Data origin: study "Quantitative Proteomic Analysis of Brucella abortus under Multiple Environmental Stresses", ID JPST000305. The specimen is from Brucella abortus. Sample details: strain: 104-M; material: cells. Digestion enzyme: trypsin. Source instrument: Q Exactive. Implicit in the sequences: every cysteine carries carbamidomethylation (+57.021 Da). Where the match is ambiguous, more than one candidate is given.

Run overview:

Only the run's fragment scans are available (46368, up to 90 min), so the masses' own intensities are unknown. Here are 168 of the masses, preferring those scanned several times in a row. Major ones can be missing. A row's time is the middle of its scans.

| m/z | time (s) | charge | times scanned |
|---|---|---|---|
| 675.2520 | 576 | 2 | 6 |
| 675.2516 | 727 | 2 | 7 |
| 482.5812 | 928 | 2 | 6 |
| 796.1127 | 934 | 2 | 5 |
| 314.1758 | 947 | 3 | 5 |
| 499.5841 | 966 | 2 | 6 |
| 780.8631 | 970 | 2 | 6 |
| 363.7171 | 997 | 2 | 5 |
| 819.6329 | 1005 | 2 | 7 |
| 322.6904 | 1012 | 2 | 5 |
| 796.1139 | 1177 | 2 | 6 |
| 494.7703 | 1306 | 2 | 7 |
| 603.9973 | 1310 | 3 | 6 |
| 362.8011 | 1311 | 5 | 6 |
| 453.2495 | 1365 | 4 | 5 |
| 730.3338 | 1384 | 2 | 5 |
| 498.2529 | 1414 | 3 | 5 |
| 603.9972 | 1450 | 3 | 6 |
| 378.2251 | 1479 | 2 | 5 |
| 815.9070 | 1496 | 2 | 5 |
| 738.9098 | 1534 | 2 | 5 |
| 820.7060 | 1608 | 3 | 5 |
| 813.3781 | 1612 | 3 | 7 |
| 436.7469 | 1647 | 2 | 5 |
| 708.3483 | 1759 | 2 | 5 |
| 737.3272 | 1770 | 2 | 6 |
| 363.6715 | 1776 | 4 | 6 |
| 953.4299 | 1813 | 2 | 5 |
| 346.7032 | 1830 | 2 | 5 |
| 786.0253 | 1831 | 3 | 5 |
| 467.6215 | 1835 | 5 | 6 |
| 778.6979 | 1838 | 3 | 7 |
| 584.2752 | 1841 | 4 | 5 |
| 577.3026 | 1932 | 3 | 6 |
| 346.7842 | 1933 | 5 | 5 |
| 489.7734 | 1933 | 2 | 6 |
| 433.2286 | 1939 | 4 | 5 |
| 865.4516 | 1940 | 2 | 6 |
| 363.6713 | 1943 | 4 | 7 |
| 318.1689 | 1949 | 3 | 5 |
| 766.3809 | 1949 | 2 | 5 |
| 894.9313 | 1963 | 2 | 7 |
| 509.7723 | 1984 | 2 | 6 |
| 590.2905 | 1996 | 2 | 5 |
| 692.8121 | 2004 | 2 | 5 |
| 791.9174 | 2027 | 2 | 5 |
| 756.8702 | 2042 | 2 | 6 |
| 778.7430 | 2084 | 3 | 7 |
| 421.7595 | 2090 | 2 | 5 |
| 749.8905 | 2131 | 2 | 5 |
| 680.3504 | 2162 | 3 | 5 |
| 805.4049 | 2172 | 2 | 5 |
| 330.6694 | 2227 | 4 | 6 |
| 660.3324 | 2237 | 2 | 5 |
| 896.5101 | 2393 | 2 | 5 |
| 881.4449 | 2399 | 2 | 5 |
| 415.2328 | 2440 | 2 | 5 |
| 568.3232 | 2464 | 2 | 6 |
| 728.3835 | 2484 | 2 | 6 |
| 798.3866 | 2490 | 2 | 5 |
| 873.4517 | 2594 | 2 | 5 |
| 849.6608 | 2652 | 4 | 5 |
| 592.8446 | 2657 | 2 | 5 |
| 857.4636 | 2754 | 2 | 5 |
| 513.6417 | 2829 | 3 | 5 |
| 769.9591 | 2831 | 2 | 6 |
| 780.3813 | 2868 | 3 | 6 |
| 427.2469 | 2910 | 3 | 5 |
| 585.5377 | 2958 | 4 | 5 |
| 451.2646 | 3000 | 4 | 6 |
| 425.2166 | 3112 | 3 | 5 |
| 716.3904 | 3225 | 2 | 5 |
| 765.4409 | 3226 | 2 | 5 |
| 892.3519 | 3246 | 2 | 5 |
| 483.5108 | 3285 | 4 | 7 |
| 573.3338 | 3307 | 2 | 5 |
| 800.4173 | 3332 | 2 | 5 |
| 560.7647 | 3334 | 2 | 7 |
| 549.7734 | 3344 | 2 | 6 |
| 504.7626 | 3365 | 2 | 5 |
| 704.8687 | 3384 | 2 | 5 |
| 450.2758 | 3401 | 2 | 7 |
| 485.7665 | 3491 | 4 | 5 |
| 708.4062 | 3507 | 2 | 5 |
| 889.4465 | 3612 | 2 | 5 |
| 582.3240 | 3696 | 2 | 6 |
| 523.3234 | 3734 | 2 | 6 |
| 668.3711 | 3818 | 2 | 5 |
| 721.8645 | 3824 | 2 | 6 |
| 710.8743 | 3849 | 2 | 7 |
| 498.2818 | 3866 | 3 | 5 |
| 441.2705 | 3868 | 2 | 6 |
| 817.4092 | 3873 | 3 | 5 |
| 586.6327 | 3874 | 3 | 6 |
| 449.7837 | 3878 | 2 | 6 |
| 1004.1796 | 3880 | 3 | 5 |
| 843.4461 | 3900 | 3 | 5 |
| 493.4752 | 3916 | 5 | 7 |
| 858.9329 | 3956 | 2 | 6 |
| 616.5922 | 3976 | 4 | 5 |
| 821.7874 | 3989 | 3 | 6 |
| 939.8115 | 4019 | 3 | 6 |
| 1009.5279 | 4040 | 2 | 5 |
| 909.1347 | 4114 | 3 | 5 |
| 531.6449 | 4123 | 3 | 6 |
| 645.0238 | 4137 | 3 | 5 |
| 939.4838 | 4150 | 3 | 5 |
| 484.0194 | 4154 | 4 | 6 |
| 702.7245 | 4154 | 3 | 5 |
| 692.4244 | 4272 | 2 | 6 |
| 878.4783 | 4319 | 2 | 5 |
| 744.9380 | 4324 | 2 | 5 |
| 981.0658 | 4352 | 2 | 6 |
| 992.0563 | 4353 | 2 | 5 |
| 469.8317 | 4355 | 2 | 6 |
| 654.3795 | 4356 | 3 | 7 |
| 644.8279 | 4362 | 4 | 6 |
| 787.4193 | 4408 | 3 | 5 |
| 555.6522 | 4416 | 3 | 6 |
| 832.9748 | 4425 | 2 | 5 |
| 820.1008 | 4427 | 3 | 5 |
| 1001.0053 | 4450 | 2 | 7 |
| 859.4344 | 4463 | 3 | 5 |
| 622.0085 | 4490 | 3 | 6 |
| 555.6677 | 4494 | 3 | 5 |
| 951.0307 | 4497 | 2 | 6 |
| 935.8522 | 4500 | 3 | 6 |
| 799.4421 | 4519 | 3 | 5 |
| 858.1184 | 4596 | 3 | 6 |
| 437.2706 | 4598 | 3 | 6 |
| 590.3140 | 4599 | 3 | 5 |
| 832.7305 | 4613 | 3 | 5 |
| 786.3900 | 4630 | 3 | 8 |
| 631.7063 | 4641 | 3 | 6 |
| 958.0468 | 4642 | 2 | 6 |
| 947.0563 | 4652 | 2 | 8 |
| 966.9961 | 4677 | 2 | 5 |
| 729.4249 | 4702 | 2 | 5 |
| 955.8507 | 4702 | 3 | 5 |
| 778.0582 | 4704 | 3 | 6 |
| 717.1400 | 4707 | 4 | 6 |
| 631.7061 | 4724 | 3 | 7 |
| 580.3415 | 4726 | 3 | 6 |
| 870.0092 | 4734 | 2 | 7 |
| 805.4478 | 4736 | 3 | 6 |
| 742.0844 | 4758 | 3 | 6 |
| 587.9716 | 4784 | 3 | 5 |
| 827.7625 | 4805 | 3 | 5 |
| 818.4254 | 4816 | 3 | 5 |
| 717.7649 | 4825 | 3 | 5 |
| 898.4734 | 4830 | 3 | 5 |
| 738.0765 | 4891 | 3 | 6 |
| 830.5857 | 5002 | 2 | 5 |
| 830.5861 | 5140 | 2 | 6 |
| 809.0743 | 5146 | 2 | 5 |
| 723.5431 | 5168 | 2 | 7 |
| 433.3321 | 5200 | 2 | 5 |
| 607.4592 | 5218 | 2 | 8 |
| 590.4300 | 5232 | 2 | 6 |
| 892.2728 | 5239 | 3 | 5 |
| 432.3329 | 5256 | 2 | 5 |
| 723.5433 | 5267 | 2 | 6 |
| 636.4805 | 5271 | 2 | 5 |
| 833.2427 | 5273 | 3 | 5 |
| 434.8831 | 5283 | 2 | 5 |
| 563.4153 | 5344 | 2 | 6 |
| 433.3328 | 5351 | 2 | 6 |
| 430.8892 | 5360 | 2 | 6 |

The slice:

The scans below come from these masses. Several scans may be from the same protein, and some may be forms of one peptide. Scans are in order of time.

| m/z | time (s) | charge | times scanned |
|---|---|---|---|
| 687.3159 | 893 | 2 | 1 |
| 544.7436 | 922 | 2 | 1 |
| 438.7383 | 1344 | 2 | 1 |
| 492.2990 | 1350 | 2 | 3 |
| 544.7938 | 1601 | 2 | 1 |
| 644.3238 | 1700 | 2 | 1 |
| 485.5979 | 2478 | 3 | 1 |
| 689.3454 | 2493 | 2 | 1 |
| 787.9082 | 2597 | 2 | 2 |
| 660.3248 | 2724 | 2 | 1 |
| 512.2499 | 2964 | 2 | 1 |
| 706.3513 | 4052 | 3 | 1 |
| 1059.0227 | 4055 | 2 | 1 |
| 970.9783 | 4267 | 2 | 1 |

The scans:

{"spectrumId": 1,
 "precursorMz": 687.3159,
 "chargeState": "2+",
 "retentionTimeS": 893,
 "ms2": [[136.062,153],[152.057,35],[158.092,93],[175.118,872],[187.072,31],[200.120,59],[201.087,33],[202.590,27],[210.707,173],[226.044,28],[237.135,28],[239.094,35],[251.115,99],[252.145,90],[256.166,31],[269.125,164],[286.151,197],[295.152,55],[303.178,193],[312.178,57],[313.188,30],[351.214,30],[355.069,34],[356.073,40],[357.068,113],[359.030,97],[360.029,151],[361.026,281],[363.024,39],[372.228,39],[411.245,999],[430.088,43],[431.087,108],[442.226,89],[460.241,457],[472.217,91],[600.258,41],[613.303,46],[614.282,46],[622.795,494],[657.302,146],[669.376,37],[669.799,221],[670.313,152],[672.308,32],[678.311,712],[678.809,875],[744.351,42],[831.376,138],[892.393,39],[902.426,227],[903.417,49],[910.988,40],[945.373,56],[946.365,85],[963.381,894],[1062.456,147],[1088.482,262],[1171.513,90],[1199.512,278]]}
Leading candidate: ERGEASMSDVHR (99%)
Protein: Divalent metal cation transporter MntH (mntH, Q57C68)
Fragment ions: 411.245 [y(3)], 963.381 [b(9)], 678.809 [p-NH3++], 175.118 [y(1)], 678.311 [p-H2O++], 622.795 [y(11)++], 1199.512 [b(11)], 1088.482 [y(10)], 902.426 [y(8)], 286.151 [b(2)], 269.125 [b(2)-NH3], 1062.456 [b(10)], 831.376 [y(7)], 158.092 [y(1)-NH3], 472.217 [b(4)], 1171.513 [a(11)], 946.365 [b(9)-NH3], 312.178 [y(2)], 945.373 [b(9)-H2O], 295.152 [y(2)-NH3], 614.282 [y(11)-NH3++], 613.303 [y(5)], 744.351 [y(6)], 600.258 [b(11)++], 201.087 [internal-EA], 187.072 [internal-GE], 237.135 [internal-VH]

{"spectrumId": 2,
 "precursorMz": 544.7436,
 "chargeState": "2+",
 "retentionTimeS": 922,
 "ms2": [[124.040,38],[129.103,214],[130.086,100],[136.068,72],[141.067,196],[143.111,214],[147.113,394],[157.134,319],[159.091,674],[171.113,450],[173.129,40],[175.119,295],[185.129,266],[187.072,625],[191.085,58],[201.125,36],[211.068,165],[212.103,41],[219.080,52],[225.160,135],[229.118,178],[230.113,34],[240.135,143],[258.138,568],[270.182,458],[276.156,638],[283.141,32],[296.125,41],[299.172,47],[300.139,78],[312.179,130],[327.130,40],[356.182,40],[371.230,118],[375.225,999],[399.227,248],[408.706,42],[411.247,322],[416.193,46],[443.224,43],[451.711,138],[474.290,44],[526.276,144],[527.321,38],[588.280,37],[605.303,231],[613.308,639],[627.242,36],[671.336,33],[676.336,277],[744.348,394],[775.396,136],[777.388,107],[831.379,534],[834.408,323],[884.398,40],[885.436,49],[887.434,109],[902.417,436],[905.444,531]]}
Against scan 1, the neutral mass is about 285.14 Da lighter. The peaks in common include that scan's y(1), y(2), y(3), y(5), y(6), y(7) and y(8). Moved by the same mass: scan 1's b(4) to 187.072 (b(2) here).
Leading candidate: GEASMSDVHR (99%)
Protein: Divalent metal cation transporter MntH (mntH, Q57C68)
Fragment ions: 613.308 [y(5)], 187.072 [b(2)], 831.379 [y(7)], 902.417 [y(8)], 744.348 [y(6)], 411.247 [y(3)], 175.119 [y(1)], 526.276 [y(4)], 451.711 [y(8)++], 312.179 [y(2)], 416.193 [y(7)++], 884.398 [y(8)-H2O], 327.130 [b(4)-H2O], 230.113 [a(3)]
Probably co-isolated: ALAGTAGNTSAR [z=2] - 185.129 [b(2)], 605.303 [y(6)], 676.336 [y(7)], 777.388 [y(8)], 834.408 [y(9)], 905.444 [y(10)]

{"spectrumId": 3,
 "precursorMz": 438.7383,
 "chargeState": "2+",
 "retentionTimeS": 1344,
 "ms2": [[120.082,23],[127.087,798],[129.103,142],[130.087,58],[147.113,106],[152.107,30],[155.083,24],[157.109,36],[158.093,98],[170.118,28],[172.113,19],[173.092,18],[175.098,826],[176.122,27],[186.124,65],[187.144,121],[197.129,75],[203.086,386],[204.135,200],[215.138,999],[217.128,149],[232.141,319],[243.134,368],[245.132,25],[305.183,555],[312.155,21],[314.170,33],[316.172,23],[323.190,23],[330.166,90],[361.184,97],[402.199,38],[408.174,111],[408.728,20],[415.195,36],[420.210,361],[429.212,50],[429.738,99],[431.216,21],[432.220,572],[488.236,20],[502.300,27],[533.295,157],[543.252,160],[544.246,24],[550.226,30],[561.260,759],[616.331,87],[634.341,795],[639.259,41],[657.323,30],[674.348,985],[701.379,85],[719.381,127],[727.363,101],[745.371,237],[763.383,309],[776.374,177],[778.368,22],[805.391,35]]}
Leading candidate: LETLDTGK (99%)
Protein: Betaine aldehyde dehydrogenase (betB, Q57EI0)
Fragment ions: 215.138 [a(2)], 634.341 [y(6)], 305.183 [y(3)], 243.134 [b(2)], 420.210 [y(4)], 763.383 [y(7)], 745.371 [y(7)-H2O], 204.135 [y(2)], 533.295 [y(5)], 129.103 [y(1)-H2O], 147.113 [y(1)], 330.166 [internal-TLD], 616.331 [y(6)-H2O], 186.124 [y(2)-H2O], 130.087 [y(1)-NH3], 402.199 [y(4)-H2O], 431.216 [internal-TLDT], 312.155 [internal-TLD-H2O]
Probably co-isolated: AMLEAEGR [z=2] - 203.086 [b(2)], 232.141 [y(2)], 316.172 [b(3)], 361.184 [y(3)], 432.220 [y(4)], 561.260 [y(5)], 674.348 [y(6)], 805.391 [y(7)]

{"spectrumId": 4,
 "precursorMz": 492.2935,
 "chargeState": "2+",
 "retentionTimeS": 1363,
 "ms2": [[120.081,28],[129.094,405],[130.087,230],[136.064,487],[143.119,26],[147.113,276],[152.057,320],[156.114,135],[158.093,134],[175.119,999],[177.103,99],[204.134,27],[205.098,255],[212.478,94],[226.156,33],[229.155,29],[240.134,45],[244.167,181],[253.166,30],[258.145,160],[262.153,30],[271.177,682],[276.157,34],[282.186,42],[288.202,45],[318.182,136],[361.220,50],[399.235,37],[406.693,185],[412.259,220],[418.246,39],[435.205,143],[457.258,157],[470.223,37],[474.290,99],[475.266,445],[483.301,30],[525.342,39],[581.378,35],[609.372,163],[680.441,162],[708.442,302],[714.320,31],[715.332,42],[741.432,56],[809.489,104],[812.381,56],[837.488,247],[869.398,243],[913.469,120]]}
Leading candidate: no peptide assigned

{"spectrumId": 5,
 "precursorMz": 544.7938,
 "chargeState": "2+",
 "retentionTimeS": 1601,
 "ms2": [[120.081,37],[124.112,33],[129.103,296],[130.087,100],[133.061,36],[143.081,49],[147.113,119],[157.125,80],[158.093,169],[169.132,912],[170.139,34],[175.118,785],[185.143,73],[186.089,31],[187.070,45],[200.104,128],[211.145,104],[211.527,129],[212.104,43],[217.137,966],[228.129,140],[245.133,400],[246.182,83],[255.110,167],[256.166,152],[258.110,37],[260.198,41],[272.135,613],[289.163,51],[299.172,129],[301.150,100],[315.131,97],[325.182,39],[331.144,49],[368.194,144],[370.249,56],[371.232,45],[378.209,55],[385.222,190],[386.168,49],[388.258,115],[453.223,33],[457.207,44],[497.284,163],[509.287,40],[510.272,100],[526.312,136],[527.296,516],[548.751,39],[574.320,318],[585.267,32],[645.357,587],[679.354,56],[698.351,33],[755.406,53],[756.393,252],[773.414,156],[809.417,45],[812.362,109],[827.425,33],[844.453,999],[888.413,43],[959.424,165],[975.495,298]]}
Leading candidate: IMAQAGEQLK (99%)
Protein: Betaine aldehyde dehydrogenase (betB, Q57EI0)
Fragment ions: 844.453 [y(8)], 217.137 [a(2)], 645.357 [y(6)], 245.133 [b(2)], 574.320 [y(5)], 975.495 [y(9)], 129.103 [y(1)-H2O], 756.393 [y(7)-NH3], 773.414 [y(7)], 200.104 [internal-AQ], 147.113 [y(1)], 388.258 [y(3)], 812.362 [b(8)-NH3], 130.087 [y(1)-NH3], 315.131 [internal-GEQ], 378.209 [y(7)-H2O++], 755.406 [y(7)-H2O], 331.144 [internal-MAQ], 386.168 [internal-QAGE], 371.232 [y(3)-NH3], 187.070 [internal-GE], 260.198 [y(2)], 258.110 [internal-EQ], 827.425 [y(8)-NH3]

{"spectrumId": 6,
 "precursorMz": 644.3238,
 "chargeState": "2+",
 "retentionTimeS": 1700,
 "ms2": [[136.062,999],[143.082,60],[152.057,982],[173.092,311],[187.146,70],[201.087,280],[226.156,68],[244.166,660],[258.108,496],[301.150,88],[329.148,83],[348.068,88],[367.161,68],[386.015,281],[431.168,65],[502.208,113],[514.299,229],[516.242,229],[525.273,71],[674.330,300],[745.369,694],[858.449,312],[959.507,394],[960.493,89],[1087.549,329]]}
Leading candidate: AEGATLACGGGVPK (99%)
Protein: Betaine aldehyde dehydrogenase (betB, Q57EI0)
Fragment ions: 745.369 [y(8)], 244.166 [y(2)], 258.108 [b(3)], 959.507 [y(10)], 1087.549 [y(12)], 858.449 [y(9)], 173.092 [a(2)], 674.330 [y(7)], 201.087 [b(2)], 514.299 [y(6)], 301.150 [a(4)], 329.148 [b(4)], 525.273 [b(6)-H2O], 226.156 [y(2)-H2O]

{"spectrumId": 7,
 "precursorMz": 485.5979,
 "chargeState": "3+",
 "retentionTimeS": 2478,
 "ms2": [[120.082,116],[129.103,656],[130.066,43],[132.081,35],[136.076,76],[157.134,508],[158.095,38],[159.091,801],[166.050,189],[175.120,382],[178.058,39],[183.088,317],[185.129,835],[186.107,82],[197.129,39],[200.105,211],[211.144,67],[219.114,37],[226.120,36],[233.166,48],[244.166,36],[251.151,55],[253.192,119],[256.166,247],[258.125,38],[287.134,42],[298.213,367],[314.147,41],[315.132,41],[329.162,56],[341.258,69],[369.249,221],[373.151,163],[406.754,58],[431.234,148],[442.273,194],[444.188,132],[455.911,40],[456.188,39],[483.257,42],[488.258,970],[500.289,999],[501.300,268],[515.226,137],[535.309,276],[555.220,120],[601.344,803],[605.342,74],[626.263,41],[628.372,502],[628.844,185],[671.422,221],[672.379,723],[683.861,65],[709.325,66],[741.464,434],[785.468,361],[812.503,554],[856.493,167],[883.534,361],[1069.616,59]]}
Leading candidate: AQGEWAALKPVER (99%)
Protein: Betaine aldehyde dehydrogenase (betB, Q57EI0)
Fragment ions: 500.289 [y(4)], 159.091 [imm W], 812.503 [y(7)], 628.372 [y(5)], 741.464 [y(6)], 175.120 [y(1)], 883.534 [y(8)], 535.309 [y(9)++], 256.166 [internal-AAL], 200.105 [b(2)], 442.273 [y(8)++], 373.151 [internal-GEW], 444.188 [internal-GEWA], 555.220 [b(5)-NH3], 683.861 [y(12)-NH3++], 1069.616 [y(9)], 406.754 [y(7)++], 329.162 [internal-WAA], 483.257 [y(4)-NH3], 287.134 [y(2)-NH3], 626.263 [b(6)-NH3], 315.132 [internal-QGE], 158.095 [y(1)-NH3]

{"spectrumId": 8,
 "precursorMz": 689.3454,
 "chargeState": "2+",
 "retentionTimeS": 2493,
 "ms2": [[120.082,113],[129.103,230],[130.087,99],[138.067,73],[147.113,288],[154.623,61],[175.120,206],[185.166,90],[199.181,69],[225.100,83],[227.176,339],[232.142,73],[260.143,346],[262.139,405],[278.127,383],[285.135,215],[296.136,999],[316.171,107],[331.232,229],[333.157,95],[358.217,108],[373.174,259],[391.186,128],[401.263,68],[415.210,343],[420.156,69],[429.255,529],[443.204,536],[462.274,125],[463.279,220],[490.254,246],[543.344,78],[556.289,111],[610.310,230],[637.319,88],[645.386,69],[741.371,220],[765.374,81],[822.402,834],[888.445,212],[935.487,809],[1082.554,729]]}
Leading candidate: ASHFIGGAFVEDK (99%)
Protein: Betaine aldehyde dehydrogenase (betB, Q57EI0)
Fragment ions: 296.136 [b(3)], 822.402 [y(8)], 935.487 [y(9)], 1082.554 [y(10)], 443.204 [b(4)], 262.139 [y(2)], 278.127 [b(3)-H2O], 415.210 [a(4)], 147.113 [y(1)], 373.174 [y(3)-H2O], 490.254 [y(4)], 610.310 [y(11)++], 129.103 [y(1)-H2O], 741.371 [b(8)], 285.135 [internal-HF], 888.445 [b(9)], 391.186 [y(3)], 120.082 [imm F], 556.289 [b(5)], 130.087 [y(1)-NH3], 333.157 [internal-GGAF], 637.319 [y(5)], 225.100 [internal-SH], 765.374 [y(7)]

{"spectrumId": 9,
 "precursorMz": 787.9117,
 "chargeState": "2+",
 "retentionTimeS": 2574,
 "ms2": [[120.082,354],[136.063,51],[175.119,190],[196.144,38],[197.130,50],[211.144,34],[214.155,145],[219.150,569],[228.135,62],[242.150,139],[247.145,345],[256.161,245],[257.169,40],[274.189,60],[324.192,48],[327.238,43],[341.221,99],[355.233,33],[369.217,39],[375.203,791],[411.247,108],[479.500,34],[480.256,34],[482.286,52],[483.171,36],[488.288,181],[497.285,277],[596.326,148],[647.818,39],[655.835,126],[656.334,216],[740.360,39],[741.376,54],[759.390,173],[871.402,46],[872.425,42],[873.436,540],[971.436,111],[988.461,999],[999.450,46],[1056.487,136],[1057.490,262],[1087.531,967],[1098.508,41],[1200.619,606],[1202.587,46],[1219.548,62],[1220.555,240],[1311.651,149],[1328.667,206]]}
Leading candidate: FVQLVDNYNAHVR (99%)
Protein: PtsH, phosphocarrier protein HPr (ptsH, Q57AG4)
Fragment ions: 988.461 [y(8)], 1087.531 [y(9)], 375.203 [b(3)], 1200.619 [y(10)], 219.150 [a(2)], 873.436 [y(7)], 120.082 [imm F], 247.145 [b(2)], 656.334 [y(11)-NH3++], 1328.667 [y(11)], 175.119 [y(1)], 488.288 [b(4)], 759.390 [y(6)], 1311.651 [y(11)-NH3], 596.326 [y(5)], 214.155 [internal-QL-CO], 242.150 [internal-QL], 655.835 [y(11)-H2O++], 971.436 [y(8)-NH3], 411.247 [y(3)], 341.221 [internal-VQL], 228.135 [internal-VQ], 274.189 [y(2)], 482.286 [y(4)]
Probably co-isolated: AALVYGQMNEPPGAR [z=2] - 355.233 [b(4)], 497.285 [y(5)], 1056.487 [y(10)], 1219.548 [y(11)]

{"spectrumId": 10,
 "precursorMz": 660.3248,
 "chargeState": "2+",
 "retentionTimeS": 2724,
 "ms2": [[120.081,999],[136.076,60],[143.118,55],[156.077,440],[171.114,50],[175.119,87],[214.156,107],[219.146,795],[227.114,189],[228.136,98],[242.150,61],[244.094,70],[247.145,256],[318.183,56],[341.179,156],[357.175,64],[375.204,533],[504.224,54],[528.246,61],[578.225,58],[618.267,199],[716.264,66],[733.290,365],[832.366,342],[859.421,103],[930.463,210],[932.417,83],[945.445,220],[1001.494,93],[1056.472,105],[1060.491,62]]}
Against scan 9, this peptide measures about 255.17 Da lighter. Recurring here: scan 9's b(2) and b(3). Shifted by that mass: scan 9's y(3) to 156.077 (y(1) here), y(4) to 227.114 (y(2) here), y(6) to 504.224 (y(4) here), y(7) to 618.267 (y(5) here), y(8) to 733.290 (y(6) here).
Leading candidate: FVQLVDNYNAH (99%)
Protein: PtsH, phosphocarrier protein HPr (ptsH, Q57AG4)
Fragment ions: 120.081 [imm F], 375.204 [b(3)], 156.077 [y(1)], 733.290 [y(6)], 832.366 [y(7)], 247.145 [b(2)], 945.445 [y(8)], 618.267 [y(5)], 227.114 [y(2)], 214.156 [internal-QL-CO], 1056.472 [y(9)-NH3], 228.136 [internal-VQ], 716.264 [y(6)-NH3], 242.150 [internal-QL], 528.246 [y(9)-H2O++], 136.076 [imm Y], 504.224 [y(4)]

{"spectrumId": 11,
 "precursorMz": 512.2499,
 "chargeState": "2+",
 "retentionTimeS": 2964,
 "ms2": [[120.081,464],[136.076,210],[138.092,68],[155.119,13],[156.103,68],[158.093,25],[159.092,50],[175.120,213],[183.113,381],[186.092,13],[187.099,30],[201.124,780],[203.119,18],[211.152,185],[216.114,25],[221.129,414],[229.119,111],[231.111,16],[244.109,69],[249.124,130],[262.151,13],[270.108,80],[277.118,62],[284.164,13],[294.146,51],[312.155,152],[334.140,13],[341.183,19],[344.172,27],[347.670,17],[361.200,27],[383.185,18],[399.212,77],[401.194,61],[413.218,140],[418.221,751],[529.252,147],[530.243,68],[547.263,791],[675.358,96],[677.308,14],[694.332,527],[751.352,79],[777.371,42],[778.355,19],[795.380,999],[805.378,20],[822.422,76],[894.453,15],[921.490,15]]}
Leading candidate: EVTFEGWR (99%)
Protein: Divalent metal cation transporter MntH (mntH, Q57C68)
Fragment ions: 795.380 [y(6)], 547.263 [y(4)], 201.124 [a(2)], 418.221 [y(3)], 694.332 [y(5)], 120.081 [imm F], 221.129 [internal-TF-CO], 175.120 [y(1)], 312.155 [b(3)-H2O], 529.252 [y(4)-H2O], 249.124 [internal-TF], 229.119 [b(2)], 244.109 [internal-GW], 277.118 [internal-FE], 401.194 [y(3)-NH3], 159.092 [imm W], 777.371 [y(6)-H2O], 344.172 [y(2)-NH3], 361.200 [y(2)], 158.093 [y(1)-NH3], 216.114 [internal-GW-CO], 778.355 [y(6)-NH3], 347.670 [y(5)++], 894.453 [y(7)], 677.308 [y(5)-NH3], 334.140 [internal-FEG]

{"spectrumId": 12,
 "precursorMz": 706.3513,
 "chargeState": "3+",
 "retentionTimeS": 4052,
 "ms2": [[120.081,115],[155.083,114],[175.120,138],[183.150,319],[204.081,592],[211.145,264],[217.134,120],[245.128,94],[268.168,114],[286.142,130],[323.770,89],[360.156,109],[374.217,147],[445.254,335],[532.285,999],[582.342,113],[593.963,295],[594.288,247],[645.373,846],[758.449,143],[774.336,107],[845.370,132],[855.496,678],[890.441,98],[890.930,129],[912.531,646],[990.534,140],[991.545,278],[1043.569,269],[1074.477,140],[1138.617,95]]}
Leading candidate: IGDPFDEATQMGPLISAAQR (99%)
Protein: Betaine aldehyde dehydrogenase (betB, Q57EI0)
Fragment ions: 532.285 [y(5)], 645.373 [y(6)], 912.531 [y(9)], 445.254 [y(4)], 183.150 [internal-PL-CO], 1043.569 [y(10)], 211.145 [internal-PL], 374.217 [y(3)], 758.449 [y(7)], 1074.477 [b(10)], 175.120 [y(1)], 845.370 [b(8)], 286.142 [b(3)], 217.134 [internal-PF-CO], 120.081 [imm F], 155.083 [internal-GP], 268.168 [internal-GPL], 360.156 [internal-DPF], 774.336 [b(7)], 245.128 [internal-PF]

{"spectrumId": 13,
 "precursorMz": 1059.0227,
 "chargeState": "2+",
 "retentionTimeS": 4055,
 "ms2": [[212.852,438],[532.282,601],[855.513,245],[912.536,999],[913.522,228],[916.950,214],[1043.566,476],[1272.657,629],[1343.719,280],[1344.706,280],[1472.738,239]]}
The same neutral mass as scan 12, in a different charge state and at about the same time. Shared peaks include that scan's y(5), y(9) and y(10).
Leading candidate: IGDPFDEATQMGPLISAAQR (90%)
Protein: Betaine aldehyde dehydrogenase (betB, Q57EI0)
Fragment ions: 912.536 [y(9)], 1272.657 [y(12)], 532.282 [y(5)], 1043.566 [y(10)], 1343.719 [y(13)], 855.513 [y(8)], 1472.738 [y(14)]

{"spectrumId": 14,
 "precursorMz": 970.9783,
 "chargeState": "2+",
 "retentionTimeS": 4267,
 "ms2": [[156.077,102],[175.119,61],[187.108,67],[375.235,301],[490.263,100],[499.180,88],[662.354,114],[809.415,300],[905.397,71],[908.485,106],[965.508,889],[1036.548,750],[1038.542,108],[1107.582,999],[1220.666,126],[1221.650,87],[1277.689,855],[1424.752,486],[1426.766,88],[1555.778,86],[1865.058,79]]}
Leading candidate: ANDSEFGLAAGVFTADLSR (99%)
Protein: Betaine aldehyde dehydrogenase (betB, Q57EI0)
Fragment ions: 1107.582 [y(11)], 965.508 [y(9)], 1277.689 [y(13)], 1036.548 [y(10)], 1424.752 [y(14)], 375.235 [y(3)], 809.415 [y(7)], 1220.666 [y(12)], 662.354 [y(6)], 908.485 [y(8)], 490.263 [y(4)], 499.180 [b(5)-H2O], 905.397 [b(9)], 175.119 [y(1)]

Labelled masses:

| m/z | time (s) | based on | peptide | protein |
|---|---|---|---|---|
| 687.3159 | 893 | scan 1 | ERGEASMSDVHR | mntH |
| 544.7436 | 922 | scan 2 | GEASMSDVHR | mntH |
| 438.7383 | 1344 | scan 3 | LETLDTGK | betB |
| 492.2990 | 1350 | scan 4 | unassigned | - |
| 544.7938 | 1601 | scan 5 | IMAQAGEQLK | betB |
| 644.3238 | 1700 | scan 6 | AEGATLACGGGVPK | betB |
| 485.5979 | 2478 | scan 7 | AQGEWAALKPVER | betB |
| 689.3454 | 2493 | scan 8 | ASHFIGGAFVEDK | betB |
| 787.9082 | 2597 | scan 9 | FVQLVDNYNAHVR | ptsH |
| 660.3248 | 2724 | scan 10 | FVQLVDNYNAH | ptsH |
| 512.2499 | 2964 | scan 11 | EVTFEGWR | mntH |
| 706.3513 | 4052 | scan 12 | IGDPFDEATQMGPLISAAQR | betB |
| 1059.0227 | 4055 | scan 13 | IGDPFDEATQMGPLISAAQR | betB |
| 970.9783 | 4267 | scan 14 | ANDSEFGLAAGVFTADLSR | betB |

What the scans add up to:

- Scans 1, 2 and 11: 3 peptides of Divalent metal cation transporter MntH (mntH, Q57C68). These scans cover residues 13-20 and 22-33 of its 456 residues.
- Scans 3, 5, 6, 7, 8, 12, 13 and 14: 7 peptides of Betaine aldehyde dehydrogenase (betB, Q57EI0). These scans cover residues 7-19, 56-68, 89-96, 235-244, 312-331, 343-356 and 405-423 of its 487 residues.
- Scans 9 and 10: 2 peptides of PtsH, phosphocarrier protein HPr (ptsH, Q57AG4). These scans cover residues 37-49 of its 104 residues.